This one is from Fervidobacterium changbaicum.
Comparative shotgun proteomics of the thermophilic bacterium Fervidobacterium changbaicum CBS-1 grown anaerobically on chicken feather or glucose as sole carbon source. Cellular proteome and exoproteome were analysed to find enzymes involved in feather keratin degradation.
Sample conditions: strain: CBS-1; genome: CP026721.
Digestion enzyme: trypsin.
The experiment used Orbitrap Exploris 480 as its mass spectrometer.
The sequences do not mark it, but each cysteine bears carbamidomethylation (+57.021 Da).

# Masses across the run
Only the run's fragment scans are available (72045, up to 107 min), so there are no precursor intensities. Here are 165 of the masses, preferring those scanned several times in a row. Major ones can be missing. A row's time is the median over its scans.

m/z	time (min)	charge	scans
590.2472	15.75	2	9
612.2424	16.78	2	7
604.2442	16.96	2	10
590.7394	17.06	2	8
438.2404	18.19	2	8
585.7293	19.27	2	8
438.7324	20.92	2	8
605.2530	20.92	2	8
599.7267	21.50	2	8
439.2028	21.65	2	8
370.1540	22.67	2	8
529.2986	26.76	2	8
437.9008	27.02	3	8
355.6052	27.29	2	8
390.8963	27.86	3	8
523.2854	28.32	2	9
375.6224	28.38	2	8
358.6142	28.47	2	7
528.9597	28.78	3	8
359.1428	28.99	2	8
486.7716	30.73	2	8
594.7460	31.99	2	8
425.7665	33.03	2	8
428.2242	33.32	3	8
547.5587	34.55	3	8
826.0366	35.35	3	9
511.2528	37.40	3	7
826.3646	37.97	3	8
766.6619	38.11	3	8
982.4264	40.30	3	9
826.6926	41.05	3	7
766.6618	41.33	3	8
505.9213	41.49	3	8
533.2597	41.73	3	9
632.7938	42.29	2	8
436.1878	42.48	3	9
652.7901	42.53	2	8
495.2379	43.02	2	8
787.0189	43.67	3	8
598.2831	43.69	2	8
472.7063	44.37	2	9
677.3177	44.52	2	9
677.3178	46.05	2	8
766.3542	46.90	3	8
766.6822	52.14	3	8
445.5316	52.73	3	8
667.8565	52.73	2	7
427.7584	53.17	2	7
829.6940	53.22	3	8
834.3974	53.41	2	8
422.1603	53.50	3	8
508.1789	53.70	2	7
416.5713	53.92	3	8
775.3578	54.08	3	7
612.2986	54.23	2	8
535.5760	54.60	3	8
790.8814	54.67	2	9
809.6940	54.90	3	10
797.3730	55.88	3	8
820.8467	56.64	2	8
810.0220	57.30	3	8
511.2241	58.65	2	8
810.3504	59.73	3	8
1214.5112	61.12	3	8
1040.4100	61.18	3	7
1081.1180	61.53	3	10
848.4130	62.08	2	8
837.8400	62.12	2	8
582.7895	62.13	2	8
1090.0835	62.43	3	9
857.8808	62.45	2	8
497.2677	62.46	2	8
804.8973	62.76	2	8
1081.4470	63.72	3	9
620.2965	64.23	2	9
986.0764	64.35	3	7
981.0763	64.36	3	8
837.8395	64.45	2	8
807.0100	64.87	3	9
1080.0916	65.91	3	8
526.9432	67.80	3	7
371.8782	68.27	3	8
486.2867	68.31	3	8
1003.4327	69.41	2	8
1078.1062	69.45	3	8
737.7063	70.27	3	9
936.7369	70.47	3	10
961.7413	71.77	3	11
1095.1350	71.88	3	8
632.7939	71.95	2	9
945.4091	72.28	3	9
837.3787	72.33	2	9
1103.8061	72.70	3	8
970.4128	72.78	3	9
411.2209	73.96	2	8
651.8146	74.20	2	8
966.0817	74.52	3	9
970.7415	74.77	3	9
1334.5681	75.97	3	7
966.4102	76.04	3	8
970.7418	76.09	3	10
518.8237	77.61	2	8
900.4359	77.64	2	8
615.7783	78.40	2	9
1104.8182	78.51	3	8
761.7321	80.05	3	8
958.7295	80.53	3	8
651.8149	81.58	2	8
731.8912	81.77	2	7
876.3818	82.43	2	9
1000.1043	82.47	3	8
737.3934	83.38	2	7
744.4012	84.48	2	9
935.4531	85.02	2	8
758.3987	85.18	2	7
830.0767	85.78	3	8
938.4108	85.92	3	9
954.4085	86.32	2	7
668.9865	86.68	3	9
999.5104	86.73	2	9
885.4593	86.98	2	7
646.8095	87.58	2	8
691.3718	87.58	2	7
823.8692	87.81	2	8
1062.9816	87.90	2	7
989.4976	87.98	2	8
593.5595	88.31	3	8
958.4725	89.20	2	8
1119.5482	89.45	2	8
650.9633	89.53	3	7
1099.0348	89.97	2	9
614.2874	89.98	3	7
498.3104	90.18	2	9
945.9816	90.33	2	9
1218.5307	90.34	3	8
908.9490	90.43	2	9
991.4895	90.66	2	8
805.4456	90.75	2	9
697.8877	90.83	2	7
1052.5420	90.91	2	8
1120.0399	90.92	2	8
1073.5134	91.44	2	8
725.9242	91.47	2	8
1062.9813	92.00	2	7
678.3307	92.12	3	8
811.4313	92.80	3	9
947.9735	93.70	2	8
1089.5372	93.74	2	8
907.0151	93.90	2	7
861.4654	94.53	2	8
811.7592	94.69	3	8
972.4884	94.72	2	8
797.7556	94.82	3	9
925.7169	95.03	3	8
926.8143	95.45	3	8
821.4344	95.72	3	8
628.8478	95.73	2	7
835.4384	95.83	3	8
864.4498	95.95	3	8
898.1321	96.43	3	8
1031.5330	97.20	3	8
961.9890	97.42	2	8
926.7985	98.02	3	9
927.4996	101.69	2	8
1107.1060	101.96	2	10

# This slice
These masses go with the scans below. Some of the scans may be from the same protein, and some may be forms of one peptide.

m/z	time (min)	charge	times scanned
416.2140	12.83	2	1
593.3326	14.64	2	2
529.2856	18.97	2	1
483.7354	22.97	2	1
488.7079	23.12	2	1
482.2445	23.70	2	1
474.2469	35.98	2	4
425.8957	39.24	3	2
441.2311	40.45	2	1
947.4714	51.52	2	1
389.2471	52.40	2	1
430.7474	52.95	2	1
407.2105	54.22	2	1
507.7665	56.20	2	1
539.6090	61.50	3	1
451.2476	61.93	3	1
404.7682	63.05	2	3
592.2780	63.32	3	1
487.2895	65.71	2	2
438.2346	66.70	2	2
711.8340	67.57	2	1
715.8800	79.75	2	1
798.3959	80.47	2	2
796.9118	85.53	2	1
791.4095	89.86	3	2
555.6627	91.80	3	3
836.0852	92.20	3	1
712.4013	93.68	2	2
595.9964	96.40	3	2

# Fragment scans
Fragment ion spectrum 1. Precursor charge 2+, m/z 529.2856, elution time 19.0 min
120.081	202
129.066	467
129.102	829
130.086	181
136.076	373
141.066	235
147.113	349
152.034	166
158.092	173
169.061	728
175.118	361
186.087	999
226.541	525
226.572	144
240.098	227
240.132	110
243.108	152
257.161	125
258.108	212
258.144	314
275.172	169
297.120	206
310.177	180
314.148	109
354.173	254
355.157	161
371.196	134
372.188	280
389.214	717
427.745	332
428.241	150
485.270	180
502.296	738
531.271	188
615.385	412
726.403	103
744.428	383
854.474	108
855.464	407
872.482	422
Peak labels: {"y1 +K": 147.113, "y2 +Q": 275.172, "y3 +N": 389.214, "y4 +I": 502.296, "y5 +I": 615.385, "y6 +E": 744.428, "y7 +Q": 872.482, "b2 +GQ": 186.087, "b3 +Q": 314.148, "y1-H2O": 129.102, "y1-NH3": 130.086, "y2-H2O": 257.161, "y2-NH3": 258.144, "y3-NH3": 372.188, "y4-NH3": 485.270, "y7-H2O": 854.474, "y7-NH3": 855.464, "y7-H2O^2": 427.745, "b2-NH3": 169.061, "b3-NH3": 297.120, "a2": 158.092, "int QE-H2O": 240.098, "int NQ": 243.108, "int QE": 258.108}
Top hit: GQQEIINQK 0.99
Protein: ABC transporter substrate-binding protein (CBS1_08840, A0AAE5XCU7)

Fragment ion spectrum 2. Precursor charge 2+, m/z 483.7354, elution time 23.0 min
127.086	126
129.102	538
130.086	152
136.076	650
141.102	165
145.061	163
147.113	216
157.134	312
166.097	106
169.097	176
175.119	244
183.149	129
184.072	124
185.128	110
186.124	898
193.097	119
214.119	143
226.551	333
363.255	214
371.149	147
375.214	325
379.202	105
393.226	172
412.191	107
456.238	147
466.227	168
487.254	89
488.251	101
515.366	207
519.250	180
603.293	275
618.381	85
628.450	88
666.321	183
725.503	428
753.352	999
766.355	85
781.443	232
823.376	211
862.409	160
Peak labels: {"y1 +R": 175.119, "y4 +SQE": 519.250, "y5 +F": 666.321, "y6 +S": 753.352, "b2 +NV": 214.119, "a2": 186.124}
Top hit: NVSFSQER 0.98
Protein: DUF2225 domain-containing protein (CBS1_07850, A0ABX5QTD0)

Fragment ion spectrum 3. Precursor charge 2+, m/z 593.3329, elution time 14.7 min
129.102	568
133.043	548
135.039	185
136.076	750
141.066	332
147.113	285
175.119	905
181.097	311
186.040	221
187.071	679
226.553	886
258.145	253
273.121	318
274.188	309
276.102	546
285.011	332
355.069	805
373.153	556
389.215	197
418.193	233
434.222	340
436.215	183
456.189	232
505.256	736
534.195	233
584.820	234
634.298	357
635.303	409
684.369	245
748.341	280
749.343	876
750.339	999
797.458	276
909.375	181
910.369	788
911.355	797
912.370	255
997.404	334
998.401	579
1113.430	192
Peak labels: {"y1 +K": 147.113, "y3 +NQ": 389.215, "b6": 684.369, "b7 +I": 797.458, "y1-H2O": 129.102, "y2-NH3": 258.145, "p-NH3^2": 584.820}
Top hit: KGQQEIINQK 0.90
Protein: ABC transporter substrate-binding protein (CBS1_08840, A0AAE5XCU7)

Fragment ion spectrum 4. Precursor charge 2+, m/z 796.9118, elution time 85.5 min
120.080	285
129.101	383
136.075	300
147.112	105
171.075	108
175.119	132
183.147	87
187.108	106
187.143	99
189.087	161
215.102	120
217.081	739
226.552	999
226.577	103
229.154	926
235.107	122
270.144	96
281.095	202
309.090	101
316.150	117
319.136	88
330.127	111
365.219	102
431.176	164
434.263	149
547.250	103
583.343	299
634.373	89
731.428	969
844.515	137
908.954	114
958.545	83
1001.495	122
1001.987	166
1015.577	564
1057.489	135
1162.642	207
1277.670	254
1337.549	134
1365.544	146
Peak labels: {"y1 +K": 147.112, "y4 +SSI": 434.263, "y6 +SL": 634.373, "y7 +P": 731.428, "y8 +L": 844.515, "y9 +N": 958.545, "y10 +G": 1015.577, "y11 +F": 1162.642, "y12 +D": 1277.670, "b2 +TD": 217.081, "b3 +V": 316.150, "b4 +D": 431.176, "y1-H2O": 129.101, "a2": 189.087, "int DV-CO": 187.108, "int DV": 215.102, "int FGN": 319.136, "int DVD": 330.127, "imm F": 120.080}
Top hit: TDVDFGNLPSLSSIK 0.99
Protein: ABC transporter substrate-binding protein (CBS1_08840, A0AAE5XCU7)

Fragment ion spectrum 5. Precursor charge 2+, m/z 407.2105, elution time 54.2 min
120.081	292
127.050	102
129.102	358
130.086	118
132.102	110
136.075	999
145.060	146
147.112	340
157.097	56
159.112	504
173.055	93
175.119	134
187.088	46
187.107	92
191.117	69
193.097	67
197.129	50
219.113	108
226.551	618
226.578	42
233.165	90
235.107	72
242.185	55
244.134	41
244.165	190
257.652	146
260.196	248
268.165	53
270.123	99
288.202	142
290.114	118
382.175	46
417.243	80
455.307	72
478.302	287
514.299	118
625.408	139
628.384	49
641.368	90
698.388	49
Peak labels: {"y1 +K": 147.112, "y2 +I": 260.196, "y4 +AF": 478.302, "y5 +Y": 641.368, "y6 +G": 698.388, "b2 +DG": 173.055, "y1-H2O": 129.102, "y1-NH3": 130.086, "y2-H2O": 242.185, "a2": 145.060, "int AF-CO": 191.117, "int AF": 219.113, "int YA": 235.107, "int YAF": 382.175, "imm F": 120.081, "imm Y": 136.075}
Top hit: DGYAFIK 0.85
Protein: Carbohydrate-binding protein CenC (CBS1_00520, A0ABX5QPM5)

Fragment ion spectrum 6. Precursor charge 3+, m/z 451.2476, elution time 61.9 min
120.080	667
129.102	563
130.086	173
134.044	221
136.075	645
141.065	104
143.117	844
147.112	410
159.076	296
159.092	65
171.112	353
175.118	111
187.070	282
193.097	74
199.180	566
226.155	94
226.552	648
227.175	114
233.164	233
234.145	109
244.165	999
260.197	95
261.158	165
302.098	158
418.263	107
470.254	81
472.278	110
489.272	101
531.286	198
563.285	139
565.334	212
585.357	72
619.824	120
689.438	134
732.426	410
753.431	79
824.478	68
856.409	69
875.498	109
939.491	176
Peak labels: {"y1 +K": 147.112, "y2 +L": 260.197, "y6": 753.431, "y7 +A": 824.478, "y8 +D": 939.491, "y8^2": 470.254, "y10^2 +GE": 563.285, "y11^2 +L": 619.824, "b2 +IL": 227.175, "y1-H2O": 129.102, "y1-NH3": 130.086, "y6-CH4SO": 689.438, "y8-CH4SO": 875.498, "y10-CH4SO^2": 531.286, "a2": 199.180, "int GED": 302.098, "imm F": 120.080}
Top hit: ILGEDAAM[Oxidation]KFLK 0.99
Protein: ABC transporter substrate-binding protein (CBS1_08840, A0AAE5XCU7)

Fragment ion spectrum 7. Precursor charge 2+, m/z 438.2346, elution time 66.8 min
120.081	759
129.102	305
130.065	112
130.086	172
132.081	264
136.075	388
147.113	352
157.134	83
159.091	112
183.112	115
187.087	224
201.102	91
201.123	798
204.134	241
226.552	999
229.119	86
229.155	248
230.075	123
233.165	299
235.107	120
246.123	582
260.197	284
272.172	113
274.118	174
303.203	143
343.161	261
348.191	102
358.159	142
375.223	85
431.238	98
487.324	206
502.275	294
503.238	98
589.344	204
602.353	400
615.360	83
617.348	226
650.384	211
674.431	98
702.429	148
Peak labels: {"y1 +K": 147.113, "y2 +L": 260.197, "y5 +NDL": 602.353, "b2 +SW": 274.118, "y1-H2O": 129.102, "y1-NH3": 130.086, "a2": 246.123, "int NDL": 343.161, "imm W": 159.091}
Top hit: SWNDLLK 0.85
Protein: ABC transporter substrate-binding protein (CBS1_08840, A0AAE5XCU7)

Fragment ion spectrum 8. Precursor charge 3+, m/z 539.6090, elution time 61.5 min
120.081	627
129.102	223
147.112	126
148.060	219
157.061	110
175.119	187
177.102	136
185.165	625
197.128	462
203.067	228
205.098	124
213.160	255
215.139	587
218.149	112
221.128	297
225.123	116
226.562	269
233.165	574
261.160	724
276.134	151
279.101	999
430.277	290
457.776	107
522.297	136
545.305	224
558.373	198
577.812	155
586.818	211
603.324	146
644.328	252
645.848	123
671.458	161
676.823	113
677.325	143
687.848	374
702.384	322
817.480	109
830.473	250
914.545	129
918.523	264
Peak labels: {"y1 +R": 175.119, "y4 +ALA": 430.277, "y5 +K": 558.373, "y6 +L": 671.458, "y8 +NE": 914.545, "y8^2": 457.776, "y9^2 +E": 522.297, "y10^2 +E": 586.818, "y11^2 +D": 644.328, "y12^2 +S": 687.848, "y10-H2O^2": 577.812, "b2-H2O": 225.123, "a2": 215.139}
Top hit: ELSDEENELKALAR 0.99
Protein: DUF2225 domain-containing protein (CBS1_07850, A0ABX5QTD0)

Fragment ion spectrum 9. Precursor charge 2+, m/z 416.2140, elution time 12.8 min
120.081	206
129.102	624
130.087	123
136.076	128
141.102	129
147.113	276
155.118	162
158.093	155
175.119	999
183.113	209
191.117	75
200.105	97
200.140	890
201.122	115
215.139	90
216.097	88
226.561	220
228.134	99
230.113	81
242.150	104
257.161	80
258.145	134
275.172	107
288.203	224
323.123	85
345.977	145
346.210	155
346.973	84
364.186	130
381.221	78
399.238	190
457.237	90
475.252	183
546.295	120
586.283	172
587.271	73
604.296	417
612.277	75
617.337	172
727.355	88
Peak labels: {"y1 +K": 147.113, "y2 +Q": 275.172, "y3 +A": 346.210, "y4 +E": 475.252, "y5 +E": 604.296, "b2 +NI": 228.134, "y1-H2O": 129.102, "y1-NH3": 130.087, "y2-H2O": 257.161, "y2-NH3": 258.145, "y4-H2O": 457.237, "y5-H2O": 586.283, "y5-NH3": 587.271, "a2": 200.140}
Top hit: NIEEAQK 0.99
Protein: ABC transporter substrate-binding protein (CBS1_08840, A0AAE5XCU7)

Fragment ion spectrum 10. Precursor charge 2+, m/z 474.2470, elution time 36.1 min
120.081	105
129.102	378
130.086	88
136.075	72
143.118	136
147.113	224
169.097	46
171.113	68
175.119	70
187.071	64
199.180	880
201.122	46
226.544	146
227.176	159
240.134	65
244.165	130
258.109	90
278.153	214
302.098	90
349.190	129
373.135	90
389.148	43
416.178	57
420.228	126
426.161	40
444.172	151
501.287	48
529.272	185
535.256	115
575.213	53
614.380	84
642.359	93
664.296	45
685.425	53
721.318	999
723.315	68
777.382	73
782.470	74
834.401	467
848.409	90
Compared with scan 6, this peptide measures about 404.24 Da lighter. The peaks in common include that scan's b2 and y1. Moved by the same mass: that scan's y6 to 349.190 (y3 here), y7 to 420.228 (y4 here), y8 to 535.256 (y5 here).
Peak labels: {"y1 +K": 147.113, "y2 +M": 278.153, "y3 +A": 349.190, "y4 +A": 420.228, "y5 +D": 535.256, "y6 +E": 664.296, "y7 +G": 721.318, "y8 +L": 834.401, "b2 +IL": 227.176, "y1-H2O": 129.102, "y1-NH3": 130.086, "a2": 199.180, "int LG-CO": 143.118, "int LG": 171.113, "int GE": 187.071, "int DAA": 258.109, "int GED": 302.098, "int GEDA": 373.135, "int DAAM": 389.148}
Top hit: ILGEDAAMK 0.99
Protein: ABC transporter substrate-binding protein (CBS1_08840, A0AAE5XCU7)

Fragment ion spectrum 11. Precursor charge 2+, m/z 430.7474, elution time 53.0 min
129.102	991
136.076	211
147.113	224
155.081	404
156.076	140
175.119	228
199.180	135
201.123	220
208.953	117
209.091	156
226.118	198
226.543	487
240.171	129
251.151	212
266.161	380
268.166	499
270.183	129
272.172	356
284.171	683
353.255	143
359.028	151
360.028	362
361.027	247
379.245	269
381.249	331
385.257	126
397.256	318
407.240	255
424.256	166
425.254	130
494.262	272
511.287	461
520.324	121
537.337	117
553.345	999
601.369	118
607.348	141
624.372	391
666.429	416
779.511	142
Peak labels: none made
Top hit: none found

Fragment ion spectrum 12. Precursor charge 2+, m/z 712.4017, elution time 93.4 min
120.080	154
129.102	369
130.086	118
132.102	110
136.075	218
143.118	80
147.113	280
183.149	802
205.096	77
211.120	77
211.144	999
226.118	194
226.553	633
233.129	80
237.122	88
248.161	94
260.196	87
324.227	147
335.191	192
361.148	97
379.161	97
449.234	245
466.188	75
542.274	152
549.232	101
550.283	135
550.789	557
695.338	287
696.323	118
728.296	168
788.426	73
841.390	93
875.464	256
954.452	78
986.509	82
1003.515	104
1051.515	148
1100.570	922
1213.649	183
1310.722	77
Peak labels: {"y1 +K": 147.113, "y2 +L": 260.196, "y6": 788.426, "y7 +S": 875.464, "y8 +Q": 1003.515, "y9 +P": 1100.570, "y9^2": 550.789, "y10 +L": 1213.649, "y11 +P": 1310.722, "b2 +LP": 211.144, "b3 +L": 324.227, "b9": 1051.515, "y1-H2O": 129.102, "y1-NH3": 130.086, "y9-NH3^2": 542.274, "a2": 183.149, "int PQ": 226.118, "int PQSWND": 728.296}
Top hit: LPLPQSWNDLLK 0.99
Protein: ABC transporter substrate-binding protein (CBS1_08840, A0AAE5XCU7)

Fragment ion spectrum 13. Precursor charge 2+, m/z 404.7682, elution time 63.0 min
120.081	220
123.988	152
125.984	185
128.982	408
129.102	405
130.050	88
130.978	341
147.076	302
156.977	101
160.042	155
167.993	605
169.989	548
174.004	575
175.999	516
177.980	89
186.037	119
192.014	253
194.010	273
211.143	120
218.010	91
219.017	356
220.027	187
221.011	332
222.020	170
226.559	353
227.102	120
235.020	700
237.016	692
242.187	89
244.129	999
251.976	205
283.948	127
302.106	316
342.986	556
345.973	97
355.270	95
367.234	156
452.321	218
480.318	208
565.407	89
Peak labels: {"y1 +Q": 147.076, "y2 +P": 244.129, "b2 +LK": 242.187, "b3 +L": 355.270, "b4 +P": 452.321, "b5 +L": 565.407, "y1-NH3": 130.050, "y2-NH3": 227.102}
Top hit: LKLPLPQ 0.95
Protein: ABC transporter substrate-binding protein (CBS1_08840, A0AAE5XCU7)

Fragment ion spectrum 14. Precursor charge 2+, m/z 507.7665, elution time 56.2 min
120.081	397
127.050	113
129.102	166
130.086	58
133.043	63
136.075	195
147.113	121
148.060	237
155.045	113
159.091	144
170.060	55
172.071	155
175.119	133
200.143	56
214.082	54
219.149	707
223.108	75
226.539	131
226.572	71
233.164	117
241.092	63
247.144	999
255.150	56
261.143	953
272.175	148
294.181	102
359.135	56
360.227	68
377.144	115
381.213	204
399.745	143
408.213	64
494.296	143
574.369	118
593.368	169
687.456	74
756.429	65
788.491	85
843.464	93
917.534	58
Peak labels: {"y1 +K": 147.113, "y2 +F": 294.181, "y3 +S": 381.213, "y4 +I": 494.296, "y5 +V": 593.368, "y6 +Y": 756.429, "y7 +S": 843.464, "b2 +GN": 172.071, "y1-H2O": 129.102, "y1-NH3": 130.086, "b2-NH3": 155.045, "b3-H2O": 241.092, "imm F": 120.081, "imm Y": 136.075}
Top hit: GNSYVISFK 0.99
Protein: Carbohydrate-binding protein CenC (CBS1_00520, A0ABX5QPM5)

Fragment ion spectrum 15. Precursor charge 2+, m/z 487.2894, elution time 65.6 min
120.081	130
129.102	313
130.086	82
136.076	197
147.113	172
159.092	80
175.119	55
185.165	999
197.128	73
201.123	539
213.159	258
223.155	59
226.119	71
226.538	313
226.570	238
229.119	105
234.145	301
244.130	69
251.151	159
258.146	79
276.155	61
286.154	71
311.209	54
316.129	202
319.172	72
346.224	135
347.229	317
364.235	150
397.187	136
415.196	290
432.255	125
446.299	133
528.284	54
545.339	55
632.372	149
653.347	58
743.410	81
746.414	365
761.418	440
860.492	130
Peak labels: {"y1 +K": 147.113, "y2 +S": 234.145, "y3 +I": 347.229, "y4 +V": 446.299, "y5 +W": 632.372, "y6 +E": 761.418, "y7 +V": 860.492, "b2 +LV": 213.159, "b4 +EW": 528.284, "y1-H2O": 129.102, "y1-NH3": 130.086, "y6-H2O": 743.410, "a2": 185.165, "int IS": 201.123, "int VE": 229.119, "int WV": 286.154, "int EW": 316.129, "int VEW-H2O": 397.187, "int VEW": 415.196, "imm W": 159.092}
Top hit: LVEWVISK 0.99
Protein: ABC transporter substrate-binding protein (CBS1_08840, A0AAE5XCU7)

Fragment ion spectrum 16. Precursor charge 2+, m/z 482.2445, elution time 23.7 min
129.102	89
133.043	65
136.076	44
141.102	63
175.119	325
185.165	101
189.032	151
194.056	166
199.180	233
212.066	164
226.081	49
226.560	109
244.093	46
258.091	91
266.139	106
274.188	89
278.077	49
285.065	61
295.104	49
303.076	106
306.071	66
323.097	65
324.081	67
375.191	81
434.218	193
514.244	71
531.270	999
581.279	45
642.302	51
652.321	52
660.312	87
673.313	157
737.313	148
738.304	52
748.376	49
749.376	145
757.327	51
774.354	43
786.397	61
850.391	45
Peak labels: {"y7": 737.313, "y8 +L": 850.391, "y1-H2O": 129.102, "y7-CH4SO": 673.313, "y8-CH4SO": 786.397, "b7-H2O": 652.321, "a2": 199.180}
Top hit: ILGEDAAM[Oxidation]K 0.90
Protein: ABC transporter substrate-binding protein (CBS1_08840, A0AAE5XCU7)

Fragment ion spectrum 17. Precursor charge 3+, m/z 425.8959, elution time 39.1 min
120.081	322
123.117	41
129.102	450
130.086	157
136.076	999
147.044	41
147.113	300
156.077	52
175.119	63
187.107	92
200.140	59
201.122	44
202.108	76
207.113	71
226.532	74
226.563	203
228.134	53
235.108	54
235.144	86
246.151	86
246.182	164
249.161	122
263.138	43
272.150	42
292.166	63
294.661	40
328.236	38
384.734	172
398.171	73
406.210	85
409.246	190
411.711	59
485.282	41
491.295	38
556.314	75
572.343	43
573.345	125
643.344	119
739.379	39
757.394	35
Peak labels: {"y1 +K": 147.113, "y2 +V": 246.182, "y3 +Y": 409.246, "y4 +F": 556.314, "y5 +S": 643.344, "y6 +N": 757.394, "b2 +YK": 292.166, "b3 +N": 406.210, "y1-H2O": 129.102, "y1-NH3": 130.086, "y6-H2O": 739.379, "int NI-CO": 200.140, "int SF-CO": 207.113, "int NI": 228.134, "int SF": 235.108, "int YV-CO": 235.144, "int YV": 263.138, "int SFY": 398.171, "imm F": 120.081, "imm Y": 136.076}
Top hit: YKNINSFYVK 0.99
Protein: DUF2225 domain-containing protein (CBS1_07850, A0ABX5QTD0)

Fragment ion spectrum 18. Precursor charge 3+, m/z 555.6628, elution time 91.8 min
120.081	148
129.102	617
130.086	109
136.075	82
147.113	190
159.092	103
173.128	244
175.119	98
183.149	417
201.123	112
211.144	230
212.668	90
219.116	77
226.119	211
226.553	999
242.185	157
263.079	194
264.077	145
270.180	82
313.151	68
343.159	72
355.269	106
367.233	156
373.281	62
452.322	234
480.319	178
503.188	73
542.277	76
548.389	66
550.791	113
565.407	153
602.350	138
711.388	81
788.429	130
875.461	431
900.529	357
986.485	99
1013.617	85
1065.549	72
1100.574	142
Relative to scan 12, the neutral mass is about 241.18 Da heavier. Shared peaks include that scan's y1, y6, y7, y9 and y9^2. Shifted by that mass: scan 12's b2 to 452.322 (b4 here), b3 to 565.407 (b5 here).
Peak labels: {"y1 +K": 147.113, "y3 +LL": 373.281, "y5 +ND": 602.350, "y6 +W": 788.429, "y7 +S": 875.461, "y9 +PQ": 1100.574, "y9^2": 550.791, "b2 +LK": 242.185, "b3 +L": 355.269, "b4 +P": 452.322, "b5 +L": 565.407, "y1-H2O": 129.102, "y1-NH3": 130.086, "y8-NH3": 986.485, "y9-NH3^2": 542.277, "int PQS": 313.151, "int NDL": 343.159, "int SWND": 503.188, "imm W": 159.092}
Top hit: LKLPLPQSWNDLLK 0.99
Protein: ABC transporter substrate-binding protein (CBS1_08840, A0AAE5XCU7)

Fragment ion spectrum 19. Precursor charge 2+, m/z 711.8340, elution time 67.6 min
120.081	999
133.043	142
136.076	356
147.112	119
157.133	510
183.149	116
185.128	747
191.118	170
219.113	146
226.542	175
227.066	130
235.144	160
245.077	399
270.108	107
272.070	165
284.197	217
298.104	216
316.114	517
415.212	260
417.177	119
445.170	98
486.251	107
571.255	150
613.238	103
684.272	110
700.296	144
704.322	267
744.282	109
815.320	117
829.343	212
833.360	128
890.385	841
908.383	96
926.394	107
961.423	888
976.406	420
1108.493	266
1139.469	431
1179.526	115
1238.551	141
Peak labels: {"y1 +K": 147.112, "y4 +CYT": 571.255, "y5 +E": 700.296, "y6 +E": 829.343, "y7 +F": 976.406, "y8 +Y": 1139.469, "b2 +AL": 185.128, "b3 +V": 284.197, "a2": 157.133, "imm F": 120.081, "imm C(cam)": 133.043, "imm Y": 136.076}
Top hit: ALVYFEECYTK 0.99
Protein: DUF2225 domain-containing protein (CBS1_07850, A0ABX5QTD0)

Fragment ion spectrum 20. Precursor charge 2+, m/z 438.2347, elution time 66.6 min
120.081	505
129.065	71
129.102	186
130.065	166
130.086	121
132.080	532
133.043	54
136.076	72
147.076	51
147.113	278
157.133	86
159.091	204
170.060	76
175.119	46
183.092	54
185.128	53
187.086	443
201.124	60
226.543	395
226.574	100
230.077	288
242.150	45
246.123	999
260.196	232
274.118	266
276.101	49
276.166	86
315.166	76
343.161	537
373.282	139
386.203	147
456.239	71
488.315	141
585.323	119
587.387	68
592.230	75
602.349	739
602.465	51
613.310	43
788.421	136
Same precursor as scan 7 and at about the same time. The peaks in common include scan 7's b2, y1, y2 and y5.
Peak labels: {"y1 +K": 147.113, "y2 +L": 260.196, "y3 +L": 373.282, "y4 +D": 488.315, "y5 +N": 602.349, "y6 +W": 788.421, "b2 +SW": 274.118, "y1-H2O": 129.102, "y1-NH3": 130.086, "y5-NH3": 585.323, "y6-NH3^2": 386.203, "a2": 246.123, "int ND": 230.077, "int NDL": 343.161, "imm W": 159.091}
Top hit: SWNDLLK 0.99
Protein: ABC transporter substrate-binding protein (CBS1_08840, A0AAE5XCU7)

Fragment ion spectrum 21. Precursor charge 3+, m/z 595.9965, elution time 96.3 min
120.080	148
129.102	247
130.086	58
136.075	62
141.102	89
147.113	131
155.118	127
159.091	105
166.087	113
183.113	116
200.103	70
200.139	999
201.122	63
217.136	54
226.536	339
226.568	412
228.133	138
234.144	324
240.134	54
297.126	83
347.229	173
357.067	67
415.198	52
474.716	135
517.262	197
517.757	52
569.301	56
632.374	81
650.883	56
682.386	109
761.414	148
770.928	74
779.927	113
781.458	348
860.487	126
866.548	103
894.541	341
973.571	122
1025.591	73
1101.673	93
Compared with scan 15, the neutral mass is about 812.40 Da heavier. Shared peaks include scan 15's y1, y2, y3, y5, y6 and y7.
Peak labels: {"y1 +K": 147.113, "y2 +S": 234.144, "y3 +I": 347.229, "y5 +WV": 632.374, "y6 +E": 761.414, "y7 +V": 860.487, "y8 +L": 973.571, "y9 +K": 1101.673, "y11^2 +AQ": 650.883, "y13^2 +EE": 779.927, "b2 +NI": 228.133, "y1-H2O": 129.102, "y1-NH3": 130.086, "y13-H2O^2": 770.928, "a2": 200.139, "int IS-H2O": 183.113, "int AQ": 200.103, "int IS": 201.122, "int VEW": 415.198, "imm W": 159.091}
Top hit: NIEEAQKLVEWVISK 0.99
Protein: ABC transporter substrate-binding protein (CBS1_08840, A0AAE5XCU7)

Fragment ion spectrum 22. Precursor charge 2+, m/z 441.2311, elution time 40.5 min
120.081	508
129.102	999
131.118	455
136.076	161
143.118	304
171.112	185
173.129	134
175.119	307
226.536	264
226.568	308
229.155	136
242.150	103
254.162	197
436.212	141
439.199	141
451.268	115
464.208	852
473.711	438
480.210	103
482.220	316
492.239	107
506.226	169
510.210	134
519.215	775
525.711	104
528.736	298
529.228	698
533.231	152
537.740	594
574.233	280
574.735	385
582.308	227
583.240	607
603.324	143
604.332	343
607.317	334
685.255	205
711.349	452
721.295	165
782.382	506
Peak labels: {"y1 +R": 175.119, "y3 +YL": 451.268, "y4 +M": 582.308, "y5 +E": 711.349, "y6 +A": 782.382, "b2 +VA": 171.112, "a2": 143.118, "imm Y": 136.076}
Top hit: VAEMYLR 0.99
Protein: DUF2225 domain-containing protein (CBS1_07850, A0ABX5QTD0)

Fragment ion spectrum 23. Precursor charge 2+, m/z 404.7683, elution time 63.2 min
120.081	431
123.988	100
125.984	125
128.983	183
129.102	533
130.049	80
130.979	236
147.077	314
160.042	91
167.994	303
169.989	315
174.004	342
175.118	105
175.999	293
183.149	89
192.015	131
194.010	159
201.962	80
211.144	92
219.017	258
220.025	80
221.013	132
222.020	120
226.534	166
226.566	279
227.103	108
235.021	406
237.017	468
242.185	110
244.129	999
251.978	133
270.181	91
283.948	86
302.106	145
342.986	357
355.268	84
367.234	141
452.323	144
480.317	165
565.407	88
The same precursor as scan 13 and at about the same time. Shared peaks include that scan's b2, b3, b4, b5, y1 and y2.
Peak labels: {"y1 +Q": 147.077, "y2 +P": 244.129, "b2 +LK": 242.185, "b3 +L": 355.268, "b4 +P": 452.323, "b5 +L": 565.407, "y1-NH3": 130.049, "y2-NH3": 227.103}
Top hit: LKLPLPQ 0.95
Protein: ABC transporter substrate-binding protein (CBS1_08840, A0AAE5XCU7)

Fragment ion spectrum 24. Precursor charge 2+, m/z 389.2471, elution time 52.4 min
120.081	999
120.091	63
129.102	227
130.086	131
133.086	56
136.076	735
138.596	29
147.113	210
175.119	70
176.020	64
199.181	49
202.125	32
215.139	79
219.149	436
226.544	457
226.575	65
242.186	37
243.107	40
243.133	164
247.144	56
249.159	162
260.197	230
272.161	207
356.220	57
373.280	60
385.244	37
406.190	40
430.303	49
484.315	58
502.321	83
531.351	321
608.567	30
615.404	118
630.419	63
Peak labels: {"y1 +K": 147.113, "y2 +I": 260.197, "y3 +L": 373.280, "y4 +G": 430.303, "y5 +T": 531.351, "y6 +V": 630.419, "b2 +FV": 247.144, "y1-H2O": 129.102, "y1-NH3": 130.086, "y2-H2O": 242.186, "a2": 219.149, "int TGL": 272.161, "int TGLI": 385.244, "imm F": 120.081}
Top hit: FVTGLIK 0.80; FVTGLLK 0.20
Protein: ABC transporter substrate-binding protein (CBS1_08840, A0AAE5XCU7)

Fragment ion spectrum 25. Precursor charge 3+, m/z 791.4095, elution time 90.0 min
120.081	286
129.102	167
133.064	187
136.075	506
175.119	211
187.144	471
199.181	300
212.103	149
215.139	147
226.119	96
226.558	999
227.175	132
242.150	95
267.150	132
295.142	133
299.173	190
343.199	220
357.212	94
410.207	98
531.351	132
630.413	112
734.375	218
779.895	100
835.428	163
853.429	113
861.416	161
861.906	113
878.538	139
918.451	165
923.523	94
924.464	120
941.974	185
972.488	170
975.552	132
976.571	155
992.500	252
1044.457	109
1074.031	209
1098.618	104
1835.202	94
Peak labels: {"y3^2 +LIK": 187.144, "y5 +TG": 531.351, "y6 +V": 630.413, "y8 +TF": 878.538, "y10 +GY": 1098.618, "y15^2": 779.895, "b2 +TI": 215.139, "b3 +Q": 343.199, "y1-H2O": 129.102, "b8-H2O": 924.464, "imm F": 120.081, "imm Y": 136.075}
Top hit: TIQYPNPQSSGTGYTFVTGLIK 0.90
Protein: ABC transporter substrate-binding protein (CBS1_08840, A0AAE5XCU7)

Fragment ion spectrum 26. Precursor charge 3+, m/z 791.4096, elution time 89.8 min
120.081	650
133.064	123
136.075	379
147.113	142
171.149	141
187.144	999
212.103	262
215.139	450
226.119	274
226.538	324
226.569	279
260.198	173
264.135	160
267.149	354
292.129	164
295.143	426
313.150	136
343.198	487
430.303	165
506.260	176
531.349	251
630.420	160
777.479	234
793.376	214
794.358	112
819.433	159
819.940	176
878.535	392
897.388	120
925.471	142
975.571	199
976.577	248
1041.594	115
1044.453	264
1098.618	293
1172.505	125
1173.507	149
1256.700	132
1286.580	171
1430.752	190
The same precursor as scan 25 and at about the same time. Recurring here: scan 25's b2, b3, y3^2, y5, y6, y8 and y10.
Peak labels: {"y1 +K": 147.113, "y2 +I": 260.198, "y3^2 +L": 187.144, "y4 +G": 430.303, "y5 +T": 531.349, "y6 +V": 630.420, "y7 +F": 777.479, "y8 +T": 878.535, "y9 +Y": 1041.594, "y10 +G": 1098.618, "y12 +GT": 1256.700, "y14 +SS": 1430.752, "b2 +TI": 215.139, "b3 +Q": 343.198, "b4 +Y": 506.260, "y16-H2O^2": 819.433, "y18-NH3^2": 925.471, "int PN": 212.103, "int PQ": 226.119, "int QY-CO": 264.135, "int QY": 292.129, "int PQS": 313.150, "imm F": 120.081, "imm Y": 136.075, "y16-H2O^2 iso1": 819.940}
Top hit: TIQYPNPQSSGTGYTFVTGLIK 0.99
Protein: ABC transporter substrate-binding protein (CBS1_08840, A0AAE5XCU7)

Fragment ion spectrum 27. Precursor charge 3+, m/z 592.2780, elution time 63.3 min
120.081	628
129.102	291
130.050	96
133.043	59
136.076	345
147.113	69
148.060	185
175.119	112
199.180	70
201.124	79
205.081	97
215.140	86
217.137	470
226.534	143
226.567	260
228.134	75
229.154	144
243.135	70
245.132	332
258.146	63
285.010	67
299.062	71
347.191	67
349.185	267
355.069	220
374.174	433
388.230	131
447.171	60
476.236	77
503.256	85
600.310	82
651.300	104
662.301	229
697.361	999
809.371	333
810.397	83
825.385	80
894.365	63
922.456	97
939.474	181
Peak labels: none made
Top hit: unknown
Some peaks fit a peptide that may have been co-isolated: MLEIPPDVGGR/2 at m/z 592.31, with y1 175.119, b2 245.132, b3 374.174, y4 388.230, y5 503.256, y6 600.310, y7 697.361

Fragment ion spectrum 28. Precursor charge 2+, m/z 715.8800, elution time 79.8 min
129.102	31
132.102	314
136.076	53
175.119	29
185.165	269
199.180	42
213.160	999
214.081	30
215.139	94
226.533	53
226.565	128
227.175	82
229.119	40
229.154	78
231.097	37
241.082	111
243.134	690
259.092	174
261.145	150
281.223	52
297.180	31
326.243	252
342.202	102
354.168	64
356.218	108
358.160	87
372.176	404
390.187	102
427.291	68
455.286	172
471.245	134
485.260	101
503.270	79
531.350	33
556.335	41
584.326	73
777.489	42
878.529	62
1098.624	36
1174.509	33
Relative to scan 25, this peptide measures about 941.46 Da lighter. Shared peaks include scan 25's y5, y8 and y10.
Peak labels: {"y5": 531.350, "y7 +FV": 777.489, "y8 +T": 878.529, "y10 +GY": 1098.624, "y1-H2O": 129.102, "b3-H2O": 214.081, "imm Y": 136.076}
Top hit: SSGTGYTFVTGLIK 0.85
Protein: ABC transporter substrate-binding protein (CBS1_08840, A0AAE5XCU7)

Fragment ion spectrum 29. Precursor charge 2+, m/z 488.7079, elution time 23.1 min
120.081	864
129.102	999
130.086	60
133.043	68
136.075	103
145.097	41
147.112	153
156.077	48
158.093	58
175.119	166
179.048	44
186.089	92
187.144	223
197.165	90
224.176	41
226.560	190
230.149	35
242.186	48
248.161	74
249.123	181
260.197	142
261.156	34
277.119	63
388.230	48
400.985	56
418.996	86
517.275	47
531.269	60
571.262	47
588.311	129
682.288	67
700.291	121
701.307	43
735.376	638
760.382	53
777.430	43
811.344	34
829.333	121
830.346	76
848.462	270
Relative to scan 19, this peptide measures about 446.25 Da lighter. Recurring here: that scan's y1, y4, y5 and y6.
Peak labels: {"y1 +K": 147.112, "y2 +T": 248.161, "y4 +CY": 571.262, "y5 +E": 700.291, "y6 +E": 829.333, "b2 +FE": 277.119, "y1-H2O": 129.102, "y1-NH3": 130.086, "y2-H2O": 230.149, "y5-H2O": 682.288, "y6-H2O": 811.344, "a2": 249.123, "imm F": 120.081, "imm C(cam)": 133.043, "imm Y": 136.075}
Top hit: FEECYTK 0.99
Protein: DUF2225 domain-containing protein (CBS1_07850, A0ABX5QTD0)

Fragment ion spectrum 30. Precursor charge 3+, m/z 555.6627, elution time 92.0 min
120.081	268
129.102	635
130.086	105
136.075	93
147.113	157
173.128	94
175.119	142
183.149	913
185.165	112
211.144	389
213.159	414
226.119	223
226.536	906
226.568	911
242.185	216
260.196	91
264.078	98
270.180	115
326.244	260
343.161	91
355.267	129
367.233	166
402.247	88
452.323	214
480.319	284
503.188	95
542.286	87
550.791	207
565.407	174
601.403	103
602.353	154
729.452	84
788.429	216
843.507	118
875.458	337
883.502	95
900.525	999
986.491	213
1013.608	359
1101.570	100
The same precursor as scan 18 and at about the same time. The peaks in common include that scan's b3, b4, b5, y1, y5, y6, y7 and y9^2.
Peak labels: {"y1 +K": 147.113, "y2 +L": 260.196, "y5 +NDL": 602.353, "y6 +W": 788.429, "y7 +S": 875.458, "y9^2 +PQ": 550.791, "b2 +LK": 242.185, "b3 +L": 355.267, "b4 +P": 452.323, "b5 +L": 565.407, "y1-H2O": 129.102, "y1-NH3": 130.086, "y8-NH3": 986.491, "y9-NH3^2": 542.286, "int NDL": 343.161, "int SWND": 503.188}
Top hit: LKLPLPQSWNDLLK 0.99
Protein: ABC transporter substrate-binding protein (CBS1_08840, A0AAE5XCU7)

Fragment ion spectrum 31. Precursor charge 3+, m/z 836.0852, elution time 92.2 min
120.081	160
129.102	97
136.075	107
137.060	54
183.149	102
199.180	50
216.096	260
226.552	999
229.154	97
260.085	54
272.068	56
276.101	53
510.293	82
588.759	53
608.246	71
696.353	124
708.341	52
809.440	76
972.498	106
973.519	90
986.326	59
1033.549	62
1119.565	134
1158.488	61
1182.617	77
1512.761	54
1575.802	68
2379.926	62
Peak labels: {"y4": 510.293, "y6 +GE": 696.353, "y7 +L": 809.440, "y8 +Y": 972.498, "y9 +F": 1119.565, "y13": 1575.802, "b2 +TN": 216.096, "y1-H2O": 129.102, "b10-NH3": 1158.488, "imm F": 120.081, "imm Y": 136.075}
Top hit: TNLDTEKEPM[Oxidation]VLFYLGEISYK 0.90
Protein: DUF2225 domain-containing protein (CBS1_07850, A0ABX5QTD0)

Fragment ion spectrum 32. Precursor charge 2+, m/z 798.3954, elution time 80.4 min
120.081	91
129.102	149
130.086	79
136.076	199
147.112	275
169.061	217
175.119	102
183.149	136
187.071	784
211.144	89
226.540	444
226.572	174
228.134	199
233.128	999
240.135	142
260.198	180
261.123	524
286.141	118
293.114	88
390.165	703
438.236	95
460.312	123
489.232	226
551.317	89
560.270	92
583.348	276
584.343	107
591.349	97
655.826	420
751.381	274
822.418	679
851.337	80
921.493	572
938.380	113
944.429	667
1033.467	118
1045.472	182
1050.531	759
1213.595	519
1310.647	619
Peak labels: {"y1 +K": 147.112, "y2 +I": 260.198, "y4 +SI": 460.312, "y5 +M": 591.349, "y6 +C": 751.381, "y7 +A": 822.418, "y8 +V": 921.493, "y9 +E": 1050.531, "y10 +Y": 1213.595, "y11 +P": 1310.647, "y11^2": 655.826, "b2 +EG": 187.071, "b3 +V": 286.141, "y1-H2O": 129.102, "y1-NH3": 130.086, "b2-H2O": 169.061, "int PY-CO": 233.128, "int PY": 261.123, "int YE": 293.114, "int PYE": 390.165, "int VPYE": 489.232, "int PYEVA": 560.270, "imm Y": 136.076}
Top hit: EGVPYEVACMSIIK 0.99
Protein: ABC transporter substrate-binding protein (CBS1_08840, A0AAE5XCU7)

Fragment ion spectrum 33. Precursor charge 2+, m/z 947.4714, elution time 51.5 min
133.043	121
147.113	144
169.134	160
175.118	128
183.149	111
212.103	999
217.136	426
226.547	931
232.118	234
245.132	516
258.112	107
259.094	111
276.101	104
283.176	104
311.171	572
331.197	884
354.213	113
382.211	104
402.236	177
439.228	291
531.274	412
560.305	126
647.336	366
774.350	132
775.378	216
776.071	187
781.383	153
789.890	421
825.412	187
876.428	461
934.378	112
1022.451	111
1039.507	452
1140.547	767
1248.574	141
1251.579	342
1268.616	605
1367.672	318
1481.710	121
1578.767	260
Peak labels: {"y1 +K": 147.113, "y3 +PS": 331.197, "y4 +A": 402.236, "y6 +GT": 560.305, "y7 +S": 647.336, "y9 +TQ": 876.428, "y10 +Y": 1039.507, "y11 +T": 1140.547, "y12 +Q": 1268.616, "y13 +V": 1367.672, "y14 +N": 1481.710, "y15 +P": 1578.767, "y15^2": 789.890, "y16^2 +A": 825.412, "b2 +LM": 245.132, "y12-NH3": 1251.579, "y15-NH3^2": 781.383, "a2": 217.136, "int PN": 212.103, "int PNV": 311.171, "int APNV": 382.211, "int PNVQ": 439.228}
Top hit: LMAPNVQTYTQSGTAPSK 0.99
Protein: ABC transporter substrate-binding protein (CBS1_08840, A0AAE5XCU7)

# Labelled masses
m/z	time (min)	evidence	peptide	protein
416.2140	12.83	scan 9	NIEEAQK	ABC transporter substrate-binding protein (A0AAE5XCU7)
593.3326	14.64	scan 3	KGQQEIINQK	ABC transporter substrate-binding protein (A0AAE5XCU7)
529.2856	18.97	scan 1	GQQEIINQK	ABC transporter substrate-binding protein (A0AAE5XCU7)
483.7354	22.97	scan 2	NVSFSQER	DUF2225 domain-containing protein (A0ABX5QTD0)
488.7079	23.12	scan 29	FEECYTK	DUF2225 domain-containing protein (A0ABX5QTD0)
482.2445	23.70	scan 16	ILGEDAAM[Oxidation]K	ABC transporter substrate-binding protein (A0AAE5XCU7)
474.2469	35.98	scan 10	ILGEDAAMK	ABC transporter substrate-binding protein (A0AAE5XCU7)
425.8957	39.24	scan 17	YKNINSFYVK	DUF2225 domain-containing protein (A0ABX5QTD0)
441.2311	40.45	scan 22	VAEMYLR	DUF2225 domain-containing protein (A0ABX5QTD0)
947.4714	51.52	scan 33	LMAPNVQTYTQSGTAPSK	ABC transporter substrate-binding protein (A0AAE5XCU7)
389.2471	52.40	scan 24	FVTGLIK (I or L uncertain)	ABC transporter substrate-binding protein (A0AAE5XCU7)
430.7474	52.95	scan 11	unknown	-
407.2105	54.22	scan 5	DGYAFIK	Carbohydrate-binding protein CenC (A0ABX5QPM5)
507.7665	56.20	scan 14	GNSYVISFK	Carbohydrate-binding protein CenC (A0ABX5QPM5)
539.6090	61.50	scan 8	ELSDEENELKALAR	DUF2225 domain-containing protein (A0ABX5QTD0)
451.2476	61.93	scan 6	ILGEDAAM[Oxidation]KFLK	ABC transporter substrate-binding protein (A0AAE5XCU7)
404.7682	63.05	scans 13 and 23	LKLPLPQ	ABC transporter substrate-binding protein (A0AAE5XCU7)
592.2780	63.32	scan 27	unknown	-
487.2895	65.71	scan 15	LVEWVISK	ABC transporter substrate-binding protein (A0AAE5XCU7)
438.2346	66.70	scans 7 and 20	SWNDLLK	ABC transporter substrate-binding protein (A0AAE5XCU7)
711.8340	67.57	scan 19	ALVYFEECYTK	DUF2225 domain-containing protein (A0ABX5QTD0)
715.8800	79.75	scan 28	SSGTGYTFVTGLIK	ABC transporter substrate-binding protein (A0AAE5XCU7)
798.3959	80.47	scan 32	EGVPYEVACMSIIK	ABC transporter substrate-binding protein (A0AAE5XCU7)
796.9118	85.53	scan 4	TDVDFGNLPSLSSIK	ABC transporter substrate-binding protein (A0AAE5XCU7)
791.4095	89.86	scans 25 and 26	TIQYPNPQSSGTGYTFVTGLIK	ABC transporter substrate-binding protein (A0AAE5XCU7)
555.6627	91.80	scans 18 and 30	LKLPLPQSWNDLLK	ABC transporter substrate-binding protein (A0AAE5XCU7)
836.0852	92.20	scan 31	TNLDTEKEPM[Oxidation]VLFYLGEISYK	DUF2225 domain-containing protein (A0ABX5QTD0)
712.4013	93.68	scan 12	LPLPQSWNDLLK	ABC transporter substrate-binding protein (A0AAE5XCU7)
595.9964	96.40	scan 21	NIEEAQKLVEWVISK	ABC transporter substrate-binding protein (A0AAE5XCU7)

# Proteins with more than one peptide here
- Scans 1, 3, 4, 6, 7, 9, 10, 12, 13, 15, 16, 18, 20, 21, 23, 24, 25, 26, 28, 30, 32 and 33: 17 peptides of ABC transporter substrate-binding protein (CBS1_08840, A0AAE5XCU7). These scans cover residues 135-148, 154-205, 239-252, 256-280 and 288-302 of its 329 residues.
- Scans 2, 8, 17, 19, 22, 29 and 31: 7 peptides of DUF2225 domain-containing protein (CBS1_07850, A0ABX5QTD0). These scans cover residues 93-100, 125-131, 138-183 and 201-210 of its 224 residues.
- Scans 5 and 14: 2 peptides of Carbohydrate-binding protein CenC (CBS1_00520, A0ABX5QPM5). These scans cover residues 84-90 and 296-304 of its 380 residues.